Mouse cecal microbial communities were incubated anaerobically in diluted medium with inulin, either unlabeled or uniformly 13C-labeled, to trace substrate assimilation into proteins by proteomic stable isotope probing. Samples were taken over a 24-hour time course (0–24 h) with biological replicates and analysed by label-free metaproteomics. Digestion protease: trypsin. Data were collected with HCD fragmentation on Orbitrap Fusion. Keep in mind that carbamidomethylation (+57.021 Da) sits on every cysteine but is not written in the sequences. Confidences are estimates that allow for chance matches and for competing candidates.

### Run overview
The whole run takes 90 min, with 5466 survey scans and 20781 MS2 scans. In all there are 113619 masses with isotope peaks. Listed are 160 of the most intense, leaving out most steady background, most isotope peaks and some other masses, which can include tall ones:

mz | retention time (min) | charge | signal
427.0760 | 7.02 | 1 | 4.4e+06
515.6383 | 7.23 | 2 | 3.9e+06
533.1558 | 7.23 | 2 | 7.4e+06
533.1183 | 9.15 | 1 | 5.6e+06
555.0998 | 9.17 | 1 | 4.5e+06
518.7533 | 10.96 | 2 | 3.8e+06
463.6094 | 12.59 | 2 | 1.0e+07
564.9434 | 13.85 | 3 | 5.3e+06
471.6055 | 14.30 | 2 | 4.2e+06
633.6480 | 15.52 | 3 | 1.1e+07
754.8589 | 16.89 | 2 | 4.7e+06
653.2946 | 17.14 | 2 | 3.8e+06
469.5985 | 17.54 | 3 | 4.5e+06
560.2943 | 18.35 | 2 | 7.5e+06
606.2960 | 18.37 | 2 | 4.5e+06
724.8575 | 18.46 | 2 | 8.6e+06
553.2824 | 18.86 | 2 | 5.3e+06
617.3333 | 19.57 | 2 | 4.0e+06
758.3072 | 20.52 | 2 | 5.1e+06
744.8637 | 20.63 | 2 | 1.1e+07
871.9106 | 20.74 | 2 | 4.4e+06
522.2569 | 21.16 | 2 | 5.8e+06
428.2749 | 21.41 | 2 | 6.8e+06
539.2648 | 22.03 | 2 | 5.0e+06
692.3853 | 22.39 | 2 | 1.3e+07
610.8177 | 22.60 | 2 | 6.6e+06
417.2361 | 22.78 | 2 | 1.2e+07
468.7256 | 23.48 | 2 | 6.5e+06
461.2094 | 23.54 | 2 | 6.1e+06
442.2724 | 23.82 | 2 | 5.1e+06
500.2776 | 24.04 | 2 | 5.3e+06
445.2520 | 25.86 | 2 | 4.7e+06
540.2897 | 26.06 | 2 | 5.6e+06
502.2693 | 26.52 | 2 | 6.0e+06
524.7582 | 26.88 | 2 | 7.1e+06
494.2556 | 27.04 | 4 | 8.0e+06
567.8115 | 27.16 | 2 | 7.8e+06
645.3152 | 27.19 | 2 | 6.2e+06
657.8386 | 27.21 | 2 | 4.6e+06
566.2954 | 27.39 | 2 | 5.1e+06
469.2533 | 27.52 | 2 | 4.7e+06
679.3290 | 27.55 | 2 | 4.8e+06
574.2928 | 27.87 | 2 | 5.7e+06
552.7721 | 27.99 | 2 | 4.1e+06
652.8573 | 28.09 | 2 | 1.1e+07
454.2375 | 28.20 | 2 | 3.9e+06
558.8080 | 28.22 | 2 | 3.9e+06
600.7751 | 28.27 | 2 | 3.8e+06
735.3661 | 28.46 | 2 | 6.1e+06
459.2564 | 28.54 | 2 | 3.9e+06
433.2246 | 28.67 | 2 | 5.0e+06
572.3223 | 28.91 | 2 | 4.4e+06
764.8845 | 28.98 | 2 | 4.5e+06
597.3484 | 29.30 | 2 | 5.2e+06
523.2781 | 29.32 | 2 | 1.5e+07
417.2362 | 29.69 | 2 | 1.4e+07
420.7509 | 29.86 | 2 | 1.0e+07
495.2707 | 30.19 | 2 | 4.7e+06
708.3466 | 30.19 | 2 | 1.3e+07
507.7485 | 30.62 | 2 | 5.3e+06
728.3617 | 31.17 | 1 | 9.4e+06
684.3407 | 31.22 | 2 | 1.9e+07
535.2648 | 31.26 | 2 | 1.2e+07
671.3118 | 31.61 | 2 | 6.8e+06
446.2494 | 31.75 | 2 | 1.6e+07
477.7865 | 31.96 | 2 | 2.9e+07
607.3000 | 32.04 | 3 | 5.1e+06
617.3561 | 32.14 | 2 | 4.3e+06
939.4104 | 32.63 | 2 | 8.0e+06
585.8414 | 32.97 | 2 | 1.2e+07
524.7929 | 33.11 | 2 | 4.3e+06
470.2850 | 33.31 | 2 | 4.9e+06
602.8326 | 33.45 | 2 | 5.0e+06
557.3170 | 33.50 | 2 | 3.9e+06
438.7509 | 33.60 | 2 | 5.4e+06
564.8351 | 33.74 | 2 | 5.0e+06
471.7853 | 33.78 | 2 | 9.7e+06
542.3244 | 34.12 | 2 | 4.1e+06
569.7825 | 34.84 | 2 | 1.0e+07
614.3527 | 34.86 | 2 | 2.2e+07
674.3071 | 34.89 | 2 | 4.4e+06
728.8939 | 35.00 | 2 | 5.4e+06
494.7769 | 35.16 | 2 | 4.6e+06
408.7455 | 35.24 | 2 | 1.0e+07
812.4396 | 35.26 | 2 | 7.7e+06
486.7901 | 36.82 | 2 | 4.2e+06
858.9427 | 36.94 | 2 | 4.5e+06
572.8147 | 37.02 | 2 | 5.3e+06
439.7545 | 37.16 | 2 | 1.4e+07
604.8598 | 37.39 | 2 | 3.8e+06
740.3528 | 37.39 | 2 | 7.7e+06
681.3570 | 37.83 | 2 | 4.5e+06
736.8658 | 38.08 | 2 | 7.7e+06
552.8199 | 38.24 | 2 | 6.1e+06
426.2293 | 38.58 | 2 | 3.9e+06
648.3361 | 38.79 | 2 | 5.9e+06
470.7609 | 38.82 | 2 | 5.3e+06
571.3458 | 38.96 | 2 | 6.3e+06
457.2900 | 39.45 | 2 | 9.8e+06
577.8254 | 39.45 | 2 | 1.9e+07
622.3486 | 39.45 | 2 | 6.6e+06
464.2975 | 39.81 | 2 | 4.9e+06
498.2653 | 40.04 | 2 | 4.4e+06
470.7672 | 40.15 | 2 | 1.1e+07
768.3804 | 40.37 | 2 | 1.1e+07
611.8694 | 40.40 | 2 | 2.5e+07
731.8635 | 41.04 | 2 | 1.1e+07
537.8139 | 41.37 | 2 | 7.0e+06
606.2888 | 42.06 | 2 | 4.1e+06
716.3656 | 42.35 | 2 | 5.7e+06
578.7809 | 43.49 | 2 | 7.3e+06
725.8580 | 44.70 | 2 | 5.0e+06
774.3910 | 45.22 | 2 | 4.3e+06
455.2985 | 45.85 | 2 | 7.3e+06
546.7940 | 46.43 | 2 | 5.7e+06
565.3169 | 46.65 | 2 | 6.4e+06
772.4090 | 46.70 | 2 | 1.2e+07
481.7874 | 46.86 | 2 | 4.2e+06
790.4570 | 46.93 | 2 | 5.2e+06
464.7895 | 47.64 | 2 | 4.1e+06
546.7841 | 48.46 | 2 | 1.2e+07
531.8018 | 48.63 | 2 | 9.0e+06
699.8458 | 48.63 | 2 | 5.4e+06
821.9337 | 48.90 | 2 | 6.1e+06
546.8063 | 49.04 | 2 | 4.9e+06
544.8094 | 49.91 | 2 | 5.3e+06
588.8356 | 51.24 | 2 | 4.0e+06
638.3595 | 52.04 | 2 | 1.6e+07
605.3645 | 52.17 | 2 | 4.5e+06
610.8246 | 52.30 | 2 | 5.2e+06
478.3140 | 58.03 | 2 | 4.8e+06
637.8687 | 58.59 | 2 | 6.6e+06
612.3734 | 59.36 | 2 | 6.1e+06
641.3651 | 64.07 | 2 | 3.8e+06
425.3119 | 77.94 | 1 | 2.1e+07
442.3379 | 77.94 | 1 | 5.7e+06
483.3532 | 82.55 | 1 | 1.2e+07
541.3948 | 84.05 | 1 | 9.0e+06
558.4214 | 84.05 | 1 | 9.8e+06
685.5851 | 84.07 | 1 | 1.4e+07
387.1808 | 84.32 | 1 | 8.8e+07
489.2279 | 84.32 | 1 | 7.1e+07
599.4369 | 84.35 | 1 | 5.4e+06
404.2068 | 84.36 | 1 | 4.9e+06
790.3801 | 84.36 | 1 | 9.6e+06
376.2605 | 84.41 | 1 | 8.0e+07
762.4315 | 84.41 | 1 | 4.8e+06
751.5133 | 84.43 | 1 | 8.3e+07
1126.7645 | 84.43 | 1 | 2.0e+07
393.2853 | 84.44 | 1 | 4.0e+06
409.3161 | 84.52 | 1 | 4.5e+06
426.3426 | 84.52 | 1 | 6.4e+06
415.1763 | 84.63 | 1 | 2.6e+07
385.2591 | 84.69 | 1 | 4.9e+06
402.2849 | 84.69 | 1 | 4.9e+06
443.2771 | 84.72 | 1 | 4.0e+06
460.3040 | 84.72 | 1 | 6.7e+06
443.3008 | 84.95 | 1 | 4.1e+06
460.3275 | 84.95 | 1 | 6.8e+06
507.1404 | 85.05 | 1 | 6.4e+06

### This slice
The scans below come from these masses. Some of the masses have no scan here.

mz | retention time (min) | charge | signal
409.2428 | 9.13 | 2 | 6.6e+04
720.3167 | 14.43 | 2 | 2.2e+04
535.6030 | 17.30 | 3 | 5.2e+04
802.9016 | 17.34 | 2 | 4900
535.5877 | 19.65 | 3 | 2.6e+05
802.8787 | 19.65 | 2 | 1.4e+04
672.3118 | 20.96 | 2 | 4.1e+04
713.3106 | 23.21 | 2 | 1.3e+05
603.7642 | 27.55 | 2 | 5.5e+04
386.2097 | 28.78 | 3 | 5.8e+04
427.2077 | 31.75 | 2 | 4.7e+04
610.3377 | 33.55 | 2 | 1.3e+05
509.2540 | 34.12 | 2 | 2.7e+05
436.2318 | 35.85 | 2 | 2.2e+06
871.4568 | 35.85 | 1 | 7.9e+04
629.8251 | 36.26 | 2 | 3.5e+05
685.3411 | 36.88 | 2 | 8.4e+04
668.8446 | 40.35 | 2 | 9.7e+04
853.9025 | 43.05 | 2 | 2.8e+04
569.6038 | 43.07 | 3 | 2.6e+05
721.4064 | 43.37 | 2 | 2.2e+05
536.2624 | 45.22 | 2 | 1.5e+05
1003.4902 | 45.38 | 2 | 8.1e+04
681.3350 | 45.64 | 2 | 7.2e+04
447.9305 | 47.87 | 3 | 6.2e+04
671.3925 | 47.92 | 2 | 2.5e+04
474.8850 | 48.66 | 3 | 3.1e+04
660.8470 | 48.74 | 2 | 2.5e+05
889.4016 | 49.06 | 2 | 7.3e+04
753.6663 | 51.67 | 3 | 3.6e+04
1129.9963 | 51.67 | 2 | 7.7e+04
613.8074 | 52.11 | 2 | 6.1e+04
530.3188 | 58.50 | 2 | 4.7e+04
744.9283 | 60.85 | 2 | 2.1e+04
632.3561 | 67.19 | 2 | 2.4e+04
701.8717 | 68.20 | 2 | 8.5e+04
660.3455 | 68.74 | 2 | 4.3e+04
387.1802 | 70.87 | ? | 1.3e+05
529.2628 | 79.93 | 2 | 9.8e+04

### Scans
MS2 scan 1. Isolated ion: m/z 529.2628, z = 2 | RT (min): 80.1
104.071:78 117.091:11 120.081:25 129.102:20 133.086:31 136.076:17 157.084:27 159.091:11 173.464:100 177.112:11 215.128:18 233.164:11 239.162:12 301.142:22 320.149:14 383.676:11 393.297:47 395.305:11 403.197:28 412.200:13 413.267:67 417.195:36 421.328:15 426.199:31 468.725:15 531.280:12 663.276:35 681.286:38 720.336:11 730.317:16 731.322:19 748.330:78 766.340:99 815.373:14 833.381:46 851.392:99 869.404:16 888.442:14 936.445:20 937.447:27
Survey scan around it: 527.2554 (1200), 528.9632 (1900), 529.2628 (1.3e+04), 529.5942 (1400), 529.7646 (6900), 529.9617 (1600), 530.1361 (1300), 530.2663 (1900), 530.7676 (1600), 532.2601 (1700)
Fragment matches: no assignments
First choice: unknown

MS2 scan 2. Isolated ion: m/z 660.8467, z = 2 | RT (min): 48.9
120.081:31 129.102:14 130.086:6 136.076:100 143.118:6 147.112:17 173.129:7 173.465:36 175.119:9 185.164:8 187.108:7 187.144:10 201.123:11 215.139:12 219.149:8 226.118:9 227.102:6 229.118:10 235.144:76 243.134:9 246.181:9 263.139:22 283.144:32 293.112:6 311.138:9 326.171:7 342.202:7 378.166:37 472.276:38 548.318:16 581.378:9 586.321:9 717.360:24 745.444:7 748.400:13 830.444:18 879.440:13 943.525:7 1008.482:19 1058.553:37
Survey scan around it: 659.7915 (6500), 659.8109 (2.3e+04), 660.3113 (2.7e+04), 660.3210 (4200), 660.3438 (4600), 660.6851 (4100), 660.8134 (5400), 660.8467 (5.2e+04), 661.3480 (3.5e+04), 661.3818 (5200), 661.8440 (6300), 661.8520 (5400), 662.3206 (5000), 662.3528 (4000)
Fragment matches: 129.102 -> y1-18, 130.086 -> y1-17, 136.076 -> imm Y, 147.112 -> y1, 201.123 -> int. DL-28, 227.102 -> int. PE, 229.118 -> int. DL, 235.144 -> a2, 246.181 -> y2, 263.139 -> b2, 326.171 -> int. PEV, 342.202 -> int. DLI, 378.166 -> b3, 472.276 -> y4, 586.321 -> y5, 717.360 -> y6, 830.444 -> y7, 943.525 -> y8, 1058.553 -> y9
First choice: YVDLIMNPEVK
Match probability: 99%

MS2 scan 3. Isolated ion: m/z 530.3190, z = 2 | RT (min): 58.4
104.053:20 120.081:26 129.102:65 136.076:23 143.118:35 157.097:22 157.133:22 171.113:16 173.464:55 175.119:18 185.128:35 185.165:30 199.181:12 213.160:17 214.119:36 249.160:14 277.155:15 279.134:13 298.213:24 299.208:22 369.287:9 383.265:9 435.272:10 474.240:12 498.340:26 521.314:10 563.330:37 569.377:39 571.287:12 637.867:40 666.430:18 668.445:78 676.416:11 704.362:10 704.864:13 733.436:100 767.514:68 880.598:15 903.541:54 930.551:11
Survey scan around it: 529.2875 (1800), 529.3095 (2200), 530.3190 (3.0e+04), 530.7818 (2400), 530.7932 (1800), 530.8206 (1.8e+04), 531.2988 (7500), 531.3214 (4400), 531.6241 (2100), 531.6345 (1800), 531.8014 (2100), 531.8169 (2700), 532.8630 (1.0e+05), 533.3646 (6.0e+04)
Fragment matches: 120.081 -> imm F, 129.102 -> a2, 157.097 -> b2, 175.119 -> y1, 214.119 -> b3, 435.272 -> y3, 521.314 -> precursor-18^2, 563.330 -> y4, 676.416 -> y5, 733.436 -> y6, 903.541 -> y8
First choice: GVGLGIQFLR
Match probability: 99%

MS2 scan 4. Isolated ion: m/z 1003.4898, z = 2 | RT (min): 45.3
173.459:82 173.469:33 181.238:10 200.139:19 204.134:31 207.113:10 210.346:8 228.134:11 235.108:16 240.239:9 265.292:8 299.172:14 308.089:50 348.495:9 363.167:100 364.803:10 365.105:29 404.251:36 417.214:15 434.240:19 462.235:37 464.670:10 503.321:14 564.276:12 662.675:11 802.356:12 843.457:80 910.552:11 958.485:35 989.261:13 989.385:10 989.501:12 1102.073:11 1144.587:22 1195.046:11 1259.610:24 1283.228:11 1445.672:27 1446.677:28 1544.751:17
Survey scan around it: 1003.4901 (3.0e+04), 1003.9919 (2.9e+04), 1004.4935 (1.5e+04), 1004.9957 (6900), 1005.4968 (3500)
Fragment matches: 200.139 -> int. QV-28, 204.134 -> y2, 207.113 -> a2, 228.134 -> int. QV, 235.108 -> b2, 299.172 -> int. AQV, 363.167 -> b3, 404.251 -> y4, 434.240 -> a4, 462.235 -> b4, 503.321 -> y5, 843.457 -> y8, 958.485 -> y9, 1144.587 -> y11, 1259.610 -> y12, 1445.672 -> y14, 1446.677 -> y14 isotope, 1544.751 -> y15
First choice: YAQVVDADSVDPNEVSIGK
Match probability: 99%

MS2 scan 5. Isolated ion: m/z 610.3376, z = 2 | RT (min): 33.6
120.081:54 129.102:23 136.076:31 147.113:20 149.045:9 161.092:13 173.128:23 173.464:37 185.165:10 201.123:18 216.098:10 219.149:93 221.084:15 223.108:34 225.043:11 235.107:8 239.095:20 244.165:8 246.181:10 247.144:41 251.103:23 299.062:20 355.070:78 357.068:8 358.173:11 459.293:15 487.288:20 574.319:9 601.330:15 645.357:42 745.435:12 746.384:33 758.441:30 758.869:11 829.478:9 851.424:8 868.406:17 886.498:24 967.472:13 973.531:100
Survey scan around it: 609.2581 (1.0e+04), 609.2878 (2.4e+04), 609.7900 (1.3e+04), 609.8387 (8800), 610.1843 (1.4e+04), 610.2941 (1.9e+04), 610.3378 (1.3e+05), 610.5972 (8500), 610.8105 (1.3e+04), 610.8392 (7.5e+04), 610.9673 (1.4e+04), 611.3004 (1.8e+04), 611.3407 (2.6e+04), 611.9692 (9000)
Fragment matches: 120.081 -> imm F, 129.102 -> y1-18, 147.113 -> y1, 216.098 -> int. SGA, 219.149 -> a2, 235.107 -> int. FS, 246.181 -> y2, 247.144 -> b2, 459.293 -> y5, 574.319 -> y6, 601.330 -> precursor-18^2, 645.357 -> y7, 758.441 -> y8, 829.478 -> y9, 886.498 -> y10, 973.531 -> y11
First choice: VFSGAIADGGVVK
Match probability: 99%

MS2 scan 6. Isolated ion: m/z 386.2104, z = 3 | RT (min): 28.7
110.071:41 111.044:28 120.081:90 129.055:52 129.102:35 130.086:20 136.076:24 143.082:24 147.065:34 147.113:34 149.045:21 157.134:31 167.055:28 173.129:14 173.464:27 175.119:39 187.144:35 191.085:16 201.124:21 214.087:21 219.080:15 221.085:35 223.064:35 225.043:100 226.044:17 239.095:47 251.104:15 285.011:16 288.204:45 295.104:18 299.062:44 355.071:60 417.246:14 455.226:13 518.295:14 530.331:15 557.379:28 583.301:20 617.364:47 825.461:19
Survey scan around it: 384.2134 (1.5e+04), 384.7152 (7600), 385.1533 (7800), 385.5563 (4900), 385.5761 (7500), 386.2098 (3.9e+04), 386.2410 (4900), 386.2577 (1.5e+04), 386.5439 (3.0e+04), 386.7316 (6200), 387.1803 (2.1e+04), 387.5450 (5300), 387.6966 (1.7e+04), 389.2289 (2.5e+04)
Fragment matches: 110.071 -> imm H, 173.129 -> a2, 175.119 -> y1, 201.124 -> b2, 288.204 -> y2, 417.246 -> y3, 530.331 -> y4, 617.364 -> y5, 825.461 -> y7
First choice: ISMAHSLELR
Match probability: 99%

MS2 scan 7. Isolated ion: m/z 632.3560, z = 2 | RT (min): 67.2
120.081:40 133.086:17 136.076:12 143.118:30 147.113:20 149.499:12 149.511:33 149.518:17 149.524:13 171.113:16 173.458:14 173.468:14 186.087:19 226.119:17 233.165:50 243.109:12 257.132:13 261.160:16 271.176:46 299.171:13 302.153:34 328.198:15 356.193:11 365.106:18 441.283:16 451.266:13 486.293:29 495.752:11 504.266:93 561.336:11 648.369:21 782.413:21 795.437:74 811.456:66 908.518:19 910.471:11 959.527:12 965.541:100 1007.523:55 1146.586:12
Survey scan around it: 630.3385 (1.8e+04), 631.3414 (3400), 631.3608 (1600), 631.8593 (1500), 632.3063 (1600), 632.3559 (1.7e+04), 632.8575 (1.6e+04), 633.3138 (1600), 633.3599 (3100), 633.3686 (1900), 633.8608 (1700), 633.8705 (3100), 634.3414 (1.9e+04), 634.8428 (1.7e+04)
Fragment matches: 120.081 -> imm F, 186.087 -> b3, 271.176 -> a4, 299.171 -> b4, 328.198 -> a5, 356.193 -> b5, 451.266 -> b6-18, 561.336 -> y5, 648.369 -> y6, 795.437 -> y7, 908.518 -> y8, 965.541 -> y9
First choice: GAGIGIFSSLVSR
Match probability: 99%

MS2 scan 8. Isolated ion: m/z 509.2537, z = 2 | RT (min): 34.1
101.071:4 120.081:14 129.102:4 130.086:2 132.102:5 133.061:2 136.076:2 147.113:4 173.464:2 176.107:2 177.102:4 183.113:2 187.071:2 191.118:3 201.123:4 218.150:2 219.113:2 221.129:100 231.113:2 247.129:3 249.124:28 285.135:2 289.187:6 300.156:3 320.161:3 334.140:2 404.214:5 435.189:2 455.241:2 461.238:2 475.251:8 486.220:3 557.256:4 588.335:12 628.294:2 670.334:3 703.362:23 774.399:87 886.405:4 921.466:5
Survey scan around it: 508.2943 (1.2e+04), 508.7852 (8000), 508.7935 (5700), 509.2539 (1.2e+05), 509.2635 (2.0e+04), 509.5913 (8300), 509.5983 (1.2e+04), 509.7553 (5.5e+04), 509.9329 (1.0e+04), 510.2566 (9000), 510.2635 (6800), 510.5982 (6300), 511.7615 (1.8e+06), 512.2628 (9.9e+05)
Fragment matches: 120.081 -> imm F, 132.102 -> y1, 247.129 -> y2, 285.135 -> b2, 435.189 -> b8-17^2, 455.241 -> b4, 670.334 -> b6, 886.405 -> b8
First choice: FHGLTNTDI
Match probability: 80%
Next best: other [20%]

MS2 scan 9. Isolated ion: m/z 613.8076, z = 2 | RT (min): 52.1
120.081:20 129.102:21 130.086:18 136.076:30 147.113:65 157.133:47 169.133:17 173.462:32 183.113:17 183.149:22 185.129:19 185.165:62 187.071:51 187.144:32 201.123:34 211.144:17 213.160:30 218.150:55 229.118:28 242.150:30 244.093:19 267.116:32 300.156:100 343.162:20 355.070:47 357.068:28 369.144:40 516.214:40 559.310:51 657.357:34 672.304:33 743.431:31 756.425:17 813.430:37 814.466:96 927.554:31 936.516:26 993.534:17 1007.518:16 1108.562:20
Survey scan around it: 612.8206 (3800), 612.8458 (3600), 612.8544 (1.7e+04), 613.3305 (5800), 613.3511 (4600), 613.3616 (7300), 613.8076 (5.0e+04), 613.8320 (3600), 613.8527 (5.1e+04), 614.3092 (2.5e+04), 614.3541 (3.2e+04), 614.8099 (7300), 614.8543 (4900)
Fragment matches: no assignments
First choice: no peptide assigned

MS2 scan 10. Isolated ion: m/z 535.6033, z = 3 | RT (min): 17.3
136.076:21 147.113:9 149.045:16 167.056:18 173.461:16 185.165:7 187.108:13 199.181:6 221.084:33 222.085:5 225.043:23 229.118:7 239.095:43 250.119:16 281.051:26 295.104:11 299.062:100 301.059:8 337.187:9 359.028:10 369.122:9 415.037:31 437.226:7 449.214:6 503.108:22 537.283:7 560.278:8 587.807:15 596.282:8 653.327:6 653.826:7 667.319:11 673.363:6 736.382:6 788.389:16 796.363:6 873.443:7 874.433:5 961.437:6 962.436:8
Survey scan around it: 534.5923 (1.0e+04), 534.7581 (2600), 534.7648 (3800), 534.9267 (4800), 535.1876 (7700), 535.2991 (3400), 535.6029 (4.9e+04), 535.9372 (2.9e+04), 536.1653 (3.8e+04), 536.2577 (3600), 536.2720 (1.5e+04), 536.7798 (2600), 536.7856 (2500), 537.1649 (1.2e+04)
Fragment matches: 147.113 -> y1, 437.226 -> y8^2, 537.283 -> y10^2, 587.807 -> y11^2, 653.327 -> y12^2, 653.826 -> y12^2 isotope, 736.382 -> y7, 873.443 -> y8
First choice: EGLMTTVHSTTATQK
Match probability: 90%

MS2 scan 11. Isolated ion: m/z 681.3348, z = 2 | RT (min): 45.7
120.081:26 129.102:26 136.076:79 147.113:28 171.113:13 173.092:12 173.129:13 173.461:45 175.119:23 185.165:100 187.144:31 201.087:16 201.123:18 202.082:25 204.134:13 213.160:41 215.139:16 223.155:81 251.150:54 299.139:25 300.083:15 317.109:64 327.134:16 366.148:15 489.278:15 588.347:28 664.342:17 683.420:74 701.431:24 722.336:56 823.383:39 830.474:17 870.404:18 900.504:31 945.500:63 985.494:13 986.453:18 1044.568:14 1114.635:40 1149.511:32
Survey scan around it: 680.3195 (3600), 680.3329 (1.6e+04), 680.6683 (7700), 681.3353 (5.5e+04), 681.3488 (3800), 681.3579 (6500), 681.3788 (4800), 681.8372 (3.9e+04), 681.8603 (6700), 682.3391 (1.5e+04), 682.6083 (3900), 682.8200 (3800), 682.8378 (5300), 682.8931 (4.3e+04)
Fragment matches: 120.081 -> imm F, 129.102 -> y1-18, 136.076 -> imm Y, 147.113 -> y1, 185.165 -> a2, 213.160 -> b2, 722.336 -> y6, 823.383 -> y7, 985.494 -> b8, 986.453 -> y8, 1149.511 -> y9
First choice: LVYYTPTFDDK
Match probability: 99%

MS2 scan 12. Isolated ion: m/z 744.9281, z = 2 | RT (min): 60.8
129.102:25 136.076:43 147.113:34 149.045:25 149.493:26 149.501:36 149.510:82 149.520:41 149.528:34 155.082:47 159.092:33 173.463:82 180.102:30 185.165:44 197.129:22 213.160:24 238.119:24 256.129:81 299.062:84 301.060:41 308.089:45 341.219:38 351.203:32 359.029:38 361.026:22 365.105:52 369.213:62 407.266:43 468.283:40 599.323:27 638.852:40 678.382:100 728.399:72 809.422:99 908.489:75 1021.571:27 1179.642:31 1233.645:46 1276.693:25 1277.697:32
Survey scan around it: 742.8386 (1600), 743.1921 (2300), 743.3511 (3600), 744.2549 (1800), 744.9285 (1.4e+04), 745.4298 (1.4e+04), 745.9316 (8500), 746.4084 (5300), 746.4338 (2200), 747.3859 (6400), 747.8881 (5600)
Fragment matches: 129.102 -> y1-18, 136.076 -> imm Y, 147.113 -> y1, 185.165 -> a2, 213.160 -> b2, 238.119 -> int. PGT-18, 256.129 -> int. PGT, 369.213 -> int. PGTL, 468.283 -> b5, 599.323 -> int. PGTLVM, 638.852 -> y12^2, 678.382 -> y6, 809.422 -> y7, 908.489 -> y8, 1021.571 -> y9, 1179.642 -> y11, 1276.693 -> y12, 1277.697 -> y12 isotope
First choice: LVPGTLVMPSYLAK
Match probability: 99%

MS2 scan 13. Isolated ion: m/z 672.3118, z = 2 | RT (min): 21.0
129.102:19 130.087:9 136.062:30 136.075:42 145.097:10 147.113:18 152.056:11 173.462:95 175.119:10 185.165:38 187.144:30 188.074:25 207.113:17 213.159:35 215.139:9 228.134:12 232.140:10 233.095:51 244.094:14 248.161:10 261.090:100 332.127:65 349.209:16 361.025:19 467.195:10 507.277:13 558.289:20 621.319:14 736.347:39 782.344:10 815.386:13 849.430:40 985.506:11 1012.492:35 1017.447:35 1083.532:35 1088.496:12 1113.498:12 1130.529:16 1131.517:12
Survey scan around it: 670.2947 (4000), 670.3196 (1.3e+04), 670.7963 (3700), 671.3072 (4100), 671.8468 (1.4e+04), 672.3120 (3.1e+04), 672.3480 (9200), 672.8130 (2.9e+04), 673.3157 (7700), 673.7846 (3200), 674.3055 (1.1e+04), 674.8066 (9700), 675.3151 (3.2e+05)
Fragment matches: 129.102 -> y1-18, 130.087 -> y1-17, 136.075 -> imm Y, 147.113 -> y1, 233.095 -> a2, 248.161 -> y2, 261.090 -> b2, 332.127 -> b3, 349.209 -> y3, 507.277 -> y5, 621.319 -> y6, 736.347 -> y7, 849.430 -> y8, 1012.492 -> y9, 1083.532 -> y10
First choice: MEAYLDNSATTK
Match probability: 99%

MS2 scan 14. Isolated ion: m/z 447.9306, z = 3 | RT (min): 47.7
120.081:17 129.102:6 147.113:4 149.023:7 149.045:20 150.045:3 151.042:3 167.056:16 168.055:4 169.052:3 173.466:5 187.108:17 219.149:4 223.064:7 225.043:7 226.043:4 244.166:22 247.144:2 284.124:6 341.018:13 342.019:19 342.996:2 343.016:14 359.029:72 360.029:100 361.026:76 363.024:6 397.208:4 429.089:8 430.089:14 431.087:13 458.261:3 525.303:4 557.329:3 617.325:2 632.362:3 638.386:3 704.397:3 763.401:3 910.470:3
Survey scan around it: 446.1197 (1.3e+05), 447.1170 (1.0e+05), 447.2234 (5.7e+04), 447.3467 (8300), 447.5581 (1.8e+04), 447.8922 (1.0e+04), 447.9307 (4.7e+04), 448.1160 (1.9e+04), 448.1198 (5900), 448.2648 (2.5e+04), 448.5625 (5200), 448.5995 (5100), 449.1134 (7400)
Fragment matches: 120.081 -> imm F, 129.102 -> y1-18, 147.113 -> y1, 244.166 -> y2, 458.261 -> y4, 525.303 -> b5, 557.329 -> y5, 638.386 -> b6, 704.397 -> y6
First choice: KIPDAIFVVDPK
Match probability: 90%

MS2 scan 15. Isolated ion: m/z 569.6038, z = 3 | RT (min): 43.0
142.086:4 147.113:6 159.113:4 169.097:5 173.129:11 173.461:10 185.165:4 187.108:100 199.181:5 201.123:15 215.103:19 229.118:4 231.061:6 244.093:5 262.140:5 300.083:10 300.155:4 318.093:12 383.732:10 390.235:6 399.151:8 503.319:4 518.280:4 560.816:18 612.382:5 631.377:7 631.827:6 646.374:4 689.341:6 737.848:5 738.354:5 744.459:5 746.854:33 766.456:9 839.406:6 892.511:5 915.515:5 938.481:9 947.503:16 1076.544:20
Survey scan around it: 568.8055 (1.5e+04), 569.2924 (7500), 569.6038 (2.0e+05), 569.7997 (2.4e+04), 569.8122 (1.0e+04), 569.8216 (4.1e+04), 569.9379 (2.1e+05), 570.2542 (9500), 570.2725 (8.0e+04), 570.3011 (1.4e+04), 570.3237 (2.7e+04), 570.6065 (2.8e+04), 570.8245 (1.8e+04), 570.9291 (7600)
Fragment matches: 147.113 -> y1, 173.129 -> int. SL-28, 187.108 -> a2, 201.123 -> int. SL, 215.103 -> b2, 229.118 -> int. VE, 231.061 -> int. DD, 262.140 -> y2, 300.083 -> int. DDS-18, 318.093 -> int. DDS, 390.235 -> y3, 503.319 -> y4, 631.827 -> y11^2, 689.341 -> y12^2, 737.848 -> y13-18^2, 738.354 -> y13-18^2 isotope, 746.854 -> y13^2, 947.503 -> y8, 1076.544 -> y9
First choice: DVDDSVESLDELKDK
Match probability: 99%

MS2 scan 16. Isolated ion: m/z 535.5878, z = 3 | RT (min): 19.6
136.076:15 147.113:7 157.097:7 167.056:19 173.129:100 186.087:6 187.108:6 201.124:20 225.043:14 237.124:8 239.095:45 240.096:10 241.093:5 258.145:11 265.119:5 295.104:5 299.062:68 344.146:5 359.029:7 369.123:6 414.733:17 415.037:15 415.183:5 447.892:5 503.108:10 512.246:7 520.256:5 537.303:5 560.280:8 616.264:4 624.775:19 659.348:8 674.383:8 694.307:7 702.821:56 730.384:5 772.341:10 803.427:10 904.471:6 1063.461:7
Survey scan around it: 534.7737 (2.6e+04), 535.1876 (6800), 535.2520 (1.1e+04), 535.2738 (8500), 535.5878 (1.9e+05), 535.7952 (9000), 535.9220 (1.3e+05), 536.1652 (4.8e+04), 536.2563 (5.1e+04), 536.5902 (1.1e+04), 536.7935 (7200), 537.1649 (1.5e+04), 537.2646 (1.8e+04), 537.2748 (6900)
Fragment matches: 136.076 -> imm Y, 147.113 -> y1, 157.097 -> int. GV, 173.129 -> a2, 186.087 -> int. GQ, 201.124 -> b2, 258.145 -> b3, 520.256 -> y4, 616.264 -> y10-17^2, 624.775 -> y10^2, 694.307 -> y12-17^2, 702.821 -> y12^2, 772.341 -> y6, 1063.461 -> y8
First choice: SIGVGQYQHDMNQK
Match probability: 99%

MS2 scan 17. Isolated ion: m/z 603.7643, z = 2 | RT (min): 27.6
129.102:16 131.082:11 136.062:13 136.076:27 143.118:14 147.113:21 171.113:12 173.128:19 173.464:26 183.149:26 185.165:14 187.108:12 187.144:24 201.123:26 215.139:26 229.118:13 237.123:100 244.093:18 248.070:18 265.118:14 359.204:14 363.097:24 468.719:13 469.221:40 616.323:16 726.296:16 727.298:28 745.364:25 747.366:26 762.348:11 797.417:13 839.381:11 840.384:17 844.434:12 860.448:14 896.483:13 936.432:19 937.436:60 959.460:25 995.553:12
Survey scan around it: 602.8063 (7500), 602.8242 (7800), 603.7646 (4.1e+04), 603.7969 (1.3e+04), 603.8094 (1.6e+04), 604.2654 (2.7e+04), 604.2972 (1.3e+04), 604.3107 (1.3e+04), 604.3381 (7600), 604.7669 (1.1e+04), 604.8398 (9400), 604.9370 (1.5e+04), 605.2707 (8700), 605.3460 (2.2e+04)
Fragment matches: 248.070 -> b2, 359.204 -> y3, 363.097 -> b3, 616.323 -> y5, 745.364 -> y6, 844.434 -> y7, 959.460 -> y8
First choice: SCDVEAWSPR
Match probability: 99%

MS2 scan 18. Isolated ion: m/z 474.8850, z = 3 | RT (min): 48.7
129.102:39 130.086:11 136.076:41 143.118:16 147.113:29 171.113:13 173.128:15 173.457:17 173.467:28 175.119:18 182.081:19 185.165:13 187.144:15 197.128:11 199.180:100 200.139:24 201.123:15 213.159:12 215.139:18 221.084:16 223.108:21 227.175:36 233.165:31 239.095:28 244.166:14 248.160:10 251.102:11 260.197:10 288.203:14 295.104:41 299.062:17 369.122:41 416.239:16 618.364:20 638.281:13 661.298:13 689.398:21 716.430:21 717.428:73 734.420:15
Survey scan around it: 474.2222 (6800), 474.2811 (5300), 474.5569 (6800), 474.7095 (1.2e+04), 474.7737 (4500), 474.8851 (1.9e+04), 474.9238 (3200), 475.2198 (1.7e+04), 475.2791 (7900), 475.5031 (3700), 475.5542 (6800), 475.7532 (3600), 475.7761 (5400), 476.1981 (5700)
Fragment matches: no assignments
First choice: no peptide assigned

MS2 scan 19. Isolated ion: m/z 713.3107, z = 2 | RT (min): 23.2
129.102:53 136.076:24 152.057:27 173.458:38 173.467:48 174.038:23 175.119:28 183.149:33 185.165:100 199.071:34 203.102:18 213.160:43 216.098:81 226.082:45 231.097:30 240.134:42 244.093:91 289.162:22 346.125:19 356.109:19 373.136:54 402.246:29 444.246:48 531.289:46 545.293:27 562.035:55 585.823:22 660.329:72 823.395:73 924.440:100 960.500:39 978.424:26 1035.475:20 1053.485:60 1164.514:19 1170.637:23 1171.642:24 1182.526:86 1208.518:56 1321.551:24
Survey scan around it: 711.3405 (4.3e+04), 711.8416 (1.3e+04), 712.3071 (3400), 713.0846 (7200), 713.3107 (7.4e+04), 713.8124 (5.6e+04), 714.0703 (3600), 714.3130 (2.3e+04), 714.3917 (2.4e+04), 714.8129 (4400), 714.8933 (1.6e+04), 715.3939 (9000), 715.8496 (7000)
Fragment matches: no assignments
First choice: not identified

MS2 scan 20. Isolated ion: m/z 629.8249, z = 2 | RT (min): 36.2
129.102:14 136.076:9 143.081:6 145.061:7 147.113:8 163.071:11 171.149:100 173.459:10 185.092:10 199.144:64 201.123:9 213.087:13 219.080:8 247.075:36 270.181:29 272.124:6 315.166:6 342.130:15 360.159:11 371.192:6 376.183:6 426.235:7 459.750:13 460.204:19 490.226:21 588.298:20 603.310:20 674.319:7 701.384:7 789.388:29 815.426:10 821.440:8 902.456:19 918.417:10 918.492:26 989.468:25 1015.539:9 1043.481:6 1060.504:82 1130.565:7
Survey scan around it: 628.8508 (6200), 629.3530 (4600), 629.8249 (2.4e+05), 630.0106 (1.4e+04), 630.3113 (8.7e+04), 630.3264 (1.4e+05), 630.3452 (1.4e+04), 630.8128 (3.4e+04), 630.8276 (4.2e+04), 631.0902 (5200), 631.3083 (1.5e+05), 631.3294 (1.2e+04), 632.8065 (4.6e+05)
Fragment matches: no assignments
First choice: not identified

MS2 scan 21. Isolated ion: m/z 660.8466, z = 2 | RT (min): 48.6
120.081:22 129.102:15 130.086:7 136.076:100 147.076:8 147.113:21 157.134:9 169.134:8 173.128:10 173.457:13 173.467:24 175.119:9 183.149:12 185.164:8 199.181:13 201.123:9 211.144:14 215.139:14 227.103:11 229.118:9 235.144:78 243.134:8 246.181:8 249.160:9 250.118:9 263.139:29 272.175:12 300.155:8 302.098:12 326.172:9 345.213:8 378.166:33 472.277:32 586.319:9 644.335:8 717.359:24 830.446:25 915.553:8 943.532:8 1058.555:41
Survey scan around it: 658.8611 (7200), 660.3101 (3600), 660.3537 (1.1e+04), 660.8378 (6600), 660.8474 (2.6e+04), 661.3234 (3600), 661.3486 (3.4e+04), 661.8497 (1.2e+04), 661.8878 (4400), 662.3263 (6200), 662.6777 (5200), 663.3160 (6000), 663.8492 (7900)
The same precursor as scan 2 and at about the same time. The peaks in common include that scan's y1, y2, y4, y5, y6, y7, y8 and y9.
Fragment matches: 129.102 -> y1-18, 130.086 -> y1-17, 136.076 -> imm Y, 147.113 -> y1, 201.123 -> int. DL-28, 227.103 -> int. PE, 229.118 -> int. DL, 235.144 -> a2, 246.181 -> y2, 263.139 -> b2, 326.172 -> int. PEV, 378.166 -> b3, 472.277 -> y4, 586.319 -> y5, 717.359 -> y6, 830.446 -> y7, 943.532 -> y8, 1058.555 -> y9
First choice: YVDLIMNPEVK
Match probability: 99%

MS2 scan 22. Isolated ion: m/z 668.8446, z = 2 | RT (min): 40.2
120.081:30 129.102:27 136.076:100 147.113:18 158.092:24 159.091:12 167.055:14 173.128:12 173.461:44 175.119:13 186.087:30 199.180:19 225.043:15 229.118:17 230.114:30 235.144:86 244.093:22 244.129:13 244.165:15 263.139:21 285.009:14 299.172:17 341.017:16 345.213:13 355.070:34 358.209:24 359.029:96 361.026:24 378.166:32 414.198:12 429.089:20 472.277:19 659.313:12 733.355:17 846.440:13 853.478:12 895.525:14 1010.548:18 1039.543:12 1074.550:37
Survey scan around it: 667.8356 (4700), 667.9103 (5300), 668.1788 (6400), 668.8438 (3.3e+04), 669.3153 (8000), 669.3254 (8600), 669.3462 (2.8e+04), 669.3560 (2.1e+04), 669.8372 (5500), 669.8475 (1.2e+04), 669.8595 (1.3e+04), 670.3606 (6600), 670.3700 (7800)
Relative to scan 2, this peptide measures about 16.00 Da heavier. Shared peaks include that scan's b2, b3, y1 and y4. Moved by the same mass: that scan's y6 to 733.355, y7 to 846.440, y9 to 1074.550.
Fragment matches: 129.102 -> y1-18, 136.076 -> imm Y, 147.113 -> y1, 235.144 -> a2, 263.139 -> b2, 378.166 -> b3, 472.277 -> y4, 733.355 -> y6, 846.440 -> y7, 895.525 -> y8-64, 1010.548 -> y9-64, 1074.550 -> y9
First choice: YVDLIM(ox)NPEVK
Match probability: 99%

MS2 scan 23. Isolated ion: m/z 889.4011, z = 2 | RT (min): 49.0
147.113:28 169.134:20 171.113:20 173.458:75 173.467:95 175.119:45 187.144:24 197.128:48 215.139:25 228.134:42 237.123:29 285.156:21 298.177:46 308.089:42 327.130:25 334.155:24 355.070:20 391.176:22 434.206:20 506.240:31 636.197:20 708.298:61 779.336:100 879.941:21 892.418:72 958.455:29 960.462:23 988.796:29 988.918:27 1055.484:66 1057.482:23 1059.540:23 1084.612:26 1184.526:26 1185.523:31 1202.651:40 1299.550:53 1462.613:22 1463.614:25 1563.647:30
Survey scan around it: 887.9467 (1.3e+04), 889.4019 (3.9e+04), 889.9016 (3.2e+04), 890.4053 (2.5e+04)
Fragment matches: 175.119 -> y1, 187.144 -> a2, 197.128 -> b2-18, 215.139 -> b2, 298.177 -> b3-18, 506.240 -> y4, 708.298 -> y6, 779.336 -> y7, 892.418 -> y8, 1055.484 -> y9, 1184.526 -> y10, 1185.523 -> y10 isotope, 1299.550 -> y11, 1462.613 -> y12, 1463.614 -> y12 isotope
First choice: ITTYDEYLASDEMAR
Match probability: 99%

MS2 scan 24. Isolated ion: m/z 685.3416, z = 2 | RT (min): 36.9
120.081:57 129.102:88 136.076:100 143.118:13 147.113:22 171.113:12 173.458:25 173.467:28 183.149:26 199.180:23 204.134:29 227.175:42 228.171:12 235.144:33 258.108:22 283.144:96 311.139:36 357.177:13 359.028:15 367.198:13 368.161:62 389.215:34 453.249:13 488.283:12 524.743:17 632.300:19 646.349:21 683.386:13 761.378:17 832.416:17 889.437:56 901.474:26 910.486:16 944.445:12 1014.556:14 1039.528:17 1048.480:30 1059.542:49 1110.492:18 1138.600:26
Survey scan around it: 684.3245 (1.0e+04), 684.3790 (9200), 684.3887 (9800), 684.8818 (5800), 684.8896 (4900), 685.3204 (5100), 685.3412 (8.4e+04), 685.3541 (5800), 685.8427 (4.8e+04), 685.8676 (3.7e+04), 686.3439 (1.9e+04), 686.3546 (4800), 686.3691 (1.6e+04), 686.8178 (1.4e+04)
Fragment matches: 120.081 -> imm F, 129.102 -> y1-18, 136.076 -> imm Y, 143.118 -> int. GL-28, 147.113 -> y1, 171.113 -> int. GL, 283.144 -> a2, 311.139 -> b2, 357.177 -> int. LGAD, 368.161 -> b3, 389.215 -> y4, 488.283 -> y5, 646.349 -> y7, 761.378 -> y8, 832.416 -> y9, 889.437 -> y10, 1059.542 -> y12
First choice: FYGLGADGTVGANK
Match probability: 60%
Next best: FYGIGADGTVGANK [35%]
These differ only by I and L, which have the same mass.

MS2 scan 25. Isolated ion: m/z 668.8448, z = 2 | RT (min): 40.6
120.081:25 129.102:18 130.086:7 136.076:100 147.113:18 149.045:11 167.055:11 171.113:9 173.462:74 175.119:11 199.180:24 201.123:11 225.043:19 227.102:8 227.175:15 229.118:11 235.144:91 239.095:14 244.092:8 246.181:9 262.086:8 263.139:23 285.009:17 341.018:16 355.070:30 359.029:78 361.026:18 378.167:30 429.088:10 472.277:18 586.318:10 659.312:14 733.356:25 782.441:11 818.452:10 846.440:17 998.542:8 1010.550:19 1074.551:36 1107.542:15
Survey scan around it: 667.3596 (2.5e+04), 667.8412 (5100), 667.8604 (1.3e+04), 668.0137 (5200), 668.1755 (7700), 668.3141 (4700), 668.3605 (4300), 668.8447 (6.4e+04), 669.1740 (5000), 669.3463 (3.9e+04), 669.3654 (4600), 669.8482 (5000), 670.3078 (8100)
Same precursor as scan 22 and at about the same time. The peaks in common include that scan's b2, b3, y1, y4, y6, y7 and y9.
Fragment matches: 129.102 -> y1-18, 130.086 -> y1-17, 136.076 -> imm Y, 147.113 -> y1, 199.180 -> int. LI-28, 201.123 -> int. DL-28, 227.102 -> int. PE, 227.175 -> int. LI, 229.118 -> int. DL, 235.144 -> a2, 246.181 -> y2, 262.086 -> int. M(ox)N, 263.139 -> b2, 378.167 -> b3, 472.277 -> y4, 586.318 -> y5, 733.356 -> y6, 782.441 -> y7-64, 846.440 -> y7, 1010.550 -> y9-64, 1074.551 -> y9
First choice: YVDLIM(ox)NPEVK
Match probability: 99%

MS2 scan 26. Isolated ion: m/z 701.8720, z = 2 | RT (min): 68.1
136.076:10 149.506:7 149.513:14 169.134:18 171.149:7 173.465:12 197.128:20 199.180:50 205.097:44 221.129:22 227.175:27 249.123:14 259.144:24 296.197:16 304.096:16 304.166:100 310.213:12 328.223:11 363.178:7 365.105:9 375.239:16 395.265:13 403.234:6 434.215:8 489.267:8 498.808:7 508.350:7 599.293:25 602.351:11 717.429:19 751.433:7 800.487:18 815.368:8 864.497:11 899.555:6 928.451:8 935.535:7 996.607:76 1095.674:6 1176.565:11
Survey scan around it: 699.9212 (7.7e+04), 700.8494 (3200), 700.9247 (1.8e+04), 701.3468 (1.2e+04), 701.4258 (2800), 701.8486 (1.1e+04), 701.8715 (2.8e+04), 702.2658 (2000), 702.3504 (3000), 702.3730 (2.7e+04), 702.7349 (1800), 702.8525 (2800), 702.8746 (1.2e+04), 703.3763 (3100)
Fragment matches: 199.180 -> a2, 227.175 -> b2, 310.213 -> b3-18, 328.223 -> b3, 363.178 -> int. PGHA, 434.215 -> int. PGHAA, 599.293 -> y6, 815.368 -> y8, 928.451 -> y9, 1176.565 -> y11
First choice: LITFLDTPGHAAF
Match probability: 90%

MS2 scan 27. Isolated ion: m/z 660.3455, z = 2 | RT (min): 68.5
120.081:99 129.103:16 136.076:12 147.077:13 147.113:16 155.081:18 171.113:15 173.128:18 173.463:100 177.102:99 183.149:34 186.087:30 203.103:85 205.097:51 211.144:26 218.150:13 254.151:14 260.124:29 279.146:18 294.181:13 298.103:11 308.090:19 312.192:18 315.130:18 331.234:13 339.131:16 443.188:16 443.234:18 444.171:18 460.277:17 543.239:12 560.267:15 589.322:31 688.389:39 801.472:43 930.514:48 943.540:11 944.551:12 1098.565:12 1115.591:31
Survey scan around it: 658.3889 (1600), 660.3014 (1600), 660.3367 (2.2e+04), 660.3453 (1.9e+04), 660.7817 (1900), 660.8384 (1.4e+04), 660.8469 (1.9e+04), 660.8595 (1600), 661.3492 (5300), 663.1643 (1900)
Fragment matches: 120.081 -> imm F, 129.103 -> y1-18, 147.113 -> y1, 177.102 -> a2, 186.087 -> int. GQ, 205.097 -> b2, 218.150 -> y2, 315.130 -> int. GQE, 331.234 -> y3, 460.277 -> y4, 589.322 -> y5, 688.389 -> y6, 801.472 -> y7, 930.514 -> y8, 1098.565 -> y10-17, 1115.591 -> y10
First choice: GFGQELVEELAK
Match probability: 99%

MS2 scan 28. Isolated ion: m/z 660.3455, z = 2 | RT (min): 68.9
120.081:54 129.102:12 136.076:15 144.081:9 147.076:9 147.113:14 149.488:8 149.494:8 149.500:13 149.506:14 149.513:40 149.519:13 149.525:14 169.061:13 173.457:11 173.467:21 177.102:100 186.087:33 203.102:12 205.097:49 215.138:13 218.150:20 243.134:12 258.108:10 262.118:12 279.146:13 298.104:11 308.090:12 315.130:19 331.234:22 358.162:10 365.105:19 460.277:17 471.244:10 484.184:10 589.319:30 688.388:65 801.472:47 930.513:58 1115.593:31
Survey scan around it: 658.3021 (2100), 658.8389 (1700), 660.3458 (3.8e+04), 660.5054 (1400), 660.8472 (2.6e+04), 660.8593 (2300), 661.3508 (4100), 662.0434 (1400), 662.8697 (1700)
Same precursor as scan 27 and at about the same time. The peaks in common include scan 27's y2, y3, y4, y5, y6, y7, y8 and y10.
Fragment matches: 120.081 -> imm F, 129.102 -> y1-18, 147.113 -> y1, 177.102 -> a2, 186.087 -> int. GQ, 205.097 -> b2, 215.138 -> int. EL-28, 218.150 -> y2, 243.134 -> int. EL, 258.108 -> int. QE, 262.118 -> b3, 315.130 -> int. GQE, 331.234 -> y3, 358.162 -> int. VEE, 460.277 -> y4, 471.244 -> int. ELVE, 589.319 -> y5, 688.388 -> y6, 801.472 -> y7, 930.513 -> y8, 1115.593 -> y10
First choice: GFGQELVEELAK
Match probability: 99%

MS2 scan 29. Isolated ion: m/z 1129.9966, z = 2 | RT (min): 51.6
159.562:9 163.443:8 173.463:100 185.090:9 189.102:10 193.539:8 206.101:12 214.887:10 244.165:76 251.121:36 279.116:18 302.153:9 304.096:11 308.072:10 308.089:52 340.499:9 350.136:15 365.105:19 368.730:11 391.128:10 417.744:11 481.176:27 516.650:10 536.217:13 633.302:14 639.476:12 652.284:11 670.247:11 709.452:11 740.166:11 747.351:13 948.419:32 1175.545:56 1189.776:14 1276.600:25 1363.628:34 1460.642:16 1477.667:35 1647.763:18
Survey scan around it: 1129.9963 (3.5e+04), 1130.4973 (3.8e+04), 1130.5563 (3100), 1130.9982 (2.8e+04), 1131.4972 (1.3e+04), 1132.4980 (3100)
Fragment matches: 244.165 -> y2, 251.121 -> a2, 279.116 -> b2, 302.153 -> int. MGL, 304.096 -> int. DMG, 350.136 -> int. FSD, 391.128 -> int. SDMG, 481.176 -> b4, 633.302 -> y6, 747.351 -> y7, 948.419 -> y9, 1175.545 -> y12, 1276.600 -> y13, 1363.628 -> y14, 1460.642 -> y15-17, 1477.667 -> y15, 1647.763 -> y17
First choice: MFSDMGLNSTGGLSNNSNGMPK
Match probability: 99%

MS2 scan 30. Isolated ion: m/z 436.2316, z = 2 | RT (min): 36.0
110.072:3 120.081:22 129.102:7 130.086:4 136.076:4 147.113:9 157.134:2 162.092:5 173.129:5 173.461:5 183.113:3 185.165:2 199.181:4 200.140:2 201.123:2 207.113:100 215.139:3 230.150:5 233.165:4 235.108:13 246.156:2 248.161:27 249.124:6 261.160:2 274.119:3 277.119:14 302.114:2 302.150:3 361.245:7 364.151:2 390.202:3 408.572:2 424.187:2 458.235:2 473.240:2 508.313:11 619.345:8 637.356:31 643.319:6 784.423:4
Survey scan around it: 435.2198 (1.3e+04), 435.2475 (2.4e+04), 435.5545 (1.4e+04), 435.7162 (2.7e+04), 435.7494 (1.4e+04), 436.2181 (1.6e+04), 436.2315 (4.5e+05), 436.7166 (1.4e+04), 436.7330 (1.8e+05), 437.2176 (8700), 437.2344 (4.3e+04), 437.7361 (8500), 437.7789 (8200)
Fragment matches: 120.081 -> imm F, 129.102 -> y1-18, 130.086 -> y1-17, 147.113 -> y1, 207.113 -> a2, 215.139 -> int. IT, 230.150 -> y2-18, 233.165 -> int. FI-28, 235.108 -> b2, 248.161 -> y2, 249.124 -> int. FE-28, 261.160 -> int. FI, 277.119 -> int. FE, 361.245 -> y3, 364.151 -> b3, 390.202 -> int. EFI, 424.187 -> int. FEF, 508.313 -> y4, 619.345 -> y5-18, 637.356 -> y5, 784.423 -> y6
First choice: SFEFITK
Match probability: 98%

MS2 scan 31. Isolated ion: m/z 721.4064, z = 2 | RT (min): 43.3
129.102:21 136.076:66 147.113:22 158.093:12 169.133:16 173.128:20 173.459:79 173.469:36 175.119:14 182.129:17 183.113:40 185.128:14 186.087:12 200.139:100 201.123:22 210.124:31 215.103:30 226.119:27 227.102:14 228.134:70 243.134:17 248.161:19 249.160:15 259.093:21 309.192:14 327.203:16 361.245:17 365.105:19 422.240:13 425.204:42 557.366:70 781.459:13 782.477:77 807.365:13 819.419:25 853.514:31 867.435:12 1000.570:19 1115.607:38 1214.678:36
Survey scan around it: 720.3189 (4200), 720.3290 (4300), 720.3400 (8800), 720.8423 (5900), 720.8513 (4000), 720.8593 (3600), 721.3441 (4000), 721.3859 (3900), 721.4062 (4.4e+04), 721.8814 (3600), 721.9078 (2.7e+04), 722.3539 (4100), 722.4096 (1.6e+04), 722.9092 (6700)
Fragment matches: 129.102 -> y1-18, 147.113 -> y1, 200.139 -> a2, 210.124 -> b2-18, 215.103 -> int. VD, 226.119 -> int. PQ, 228.134 -> b2, 248.161 -> y2, 309.192 -> b3-18, 327.203 -> b3, 361.245 -> y3, 422.240 -> int. PQPV, 425.204 -> b4-17, 557.366 -> y5, 782.477 -> y7, 853.514 -> y8, 867.435 -> b8-18, 1115.607 -> y10, 1214.678 -> y11
First choice: QVVDFAPQPVITK
Match probability: 99%

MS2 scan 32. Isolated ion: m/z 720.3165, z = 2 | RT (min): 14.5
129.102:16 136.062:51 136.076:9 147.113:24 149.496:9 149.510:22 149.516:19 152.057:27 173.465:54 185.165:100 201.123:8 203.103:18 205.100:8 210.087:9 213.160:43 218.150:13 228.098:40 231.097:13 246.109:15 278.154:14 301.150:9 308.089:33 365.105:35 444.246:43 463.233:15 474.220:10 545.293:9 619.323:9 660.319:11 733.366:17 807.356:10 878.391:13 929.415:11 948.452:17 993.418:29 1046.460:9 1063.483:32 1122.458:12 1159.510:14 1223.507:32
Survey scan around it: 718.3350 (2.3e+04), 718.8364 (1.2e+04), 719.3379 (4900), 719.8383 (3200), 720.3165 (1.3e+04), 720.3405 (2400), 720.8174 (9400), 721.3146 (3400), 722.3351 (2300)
Fragment matches: 129.102 -> y1-18, 147.113 -> y1, 228.098 -> b3-18, 246.109 -> b3, 278.154 -> y2, 463.233 -> y4, 619.323 -> y6, 733.366 -> y7, 948.452 -> y9, 1046.460 -> y10-17, 1063.483 -> y10
First choice: GSTMDSQNGVNAMK
Match probability: 99%

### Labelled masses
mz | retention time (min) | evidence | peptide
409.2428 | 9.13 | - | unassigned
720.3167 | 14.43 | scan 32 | GSTMDSQNGVNAMK
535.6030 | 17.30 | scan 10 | EGLMTTVHSTTATQK
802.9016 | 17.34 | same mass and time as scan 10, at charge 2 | EGLMTTVHSTTATQK
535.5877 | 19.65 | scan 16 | SIGVGQYQHDMNQK
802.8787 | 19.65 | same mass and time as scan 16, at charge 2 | SIGVGQYQHDMNQK
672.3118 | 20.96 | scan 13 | MEAYLDNSATTK
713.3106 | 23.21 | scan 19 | unassigned
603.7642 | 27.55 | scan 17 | SCDVEAWSPR
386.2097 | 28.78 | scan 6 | ISMAHSLELR
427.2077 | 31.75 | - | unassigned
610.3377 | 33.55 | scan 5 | VFSGAIADGGVVK
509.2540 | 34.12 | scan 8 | FHGLTNTDI (uncertain)
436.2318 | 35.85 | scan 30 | SFEFITK
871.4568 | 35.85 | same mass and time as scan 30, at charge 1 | SFEFITK
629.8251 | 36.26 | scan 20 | unassigned
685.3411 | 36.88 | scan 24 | FYGLGADGTVGANK (I or L uncertain)
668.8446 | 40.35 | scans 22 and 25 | YVDLIM(ox)NPEVK
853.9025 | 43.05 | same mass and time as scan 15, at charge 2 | DVDDSVESLDELKDK
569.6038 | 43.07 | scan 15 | DVDDSVESLDELKDK
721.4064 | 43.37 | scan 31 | QVVDFAPQPVITK
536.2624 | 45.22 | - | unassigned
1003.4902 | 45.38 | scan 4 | YAQVVDADSVDPNEVSIGK
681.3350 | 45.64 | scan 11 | LVYYTPTFDDK
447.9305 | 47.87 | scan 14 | KIPDAIFVVDPK
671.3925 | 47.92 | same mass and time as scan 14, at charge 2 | KIPDAIFVVDPK
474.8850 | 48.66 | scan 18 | unassigned
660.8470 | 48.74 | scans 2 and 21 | YVDLIMNPEVK
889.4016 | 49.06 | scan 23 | ITTYDEYLASDEMAR
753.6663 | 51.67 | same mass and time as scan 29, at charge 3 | MFSDMGLNSTGGLSNNSNGMPK
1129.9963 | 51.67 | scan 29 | MFSDMGLNSTGGLSNNSNGMPK
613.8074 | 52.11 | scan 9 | unassigned
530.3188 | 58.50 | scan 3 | GVGLGIQFLR
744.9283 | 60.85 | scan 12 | LVPGTLVMPSYLAK
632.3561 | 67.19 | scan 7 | GAGIGIFSSLVSR
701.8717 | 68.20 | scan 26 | LITFLDTPGHAAF
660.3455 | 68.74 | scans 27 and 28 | GFGQELVEELAK
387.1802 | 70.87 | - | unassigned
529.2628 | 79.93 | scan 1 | unassigned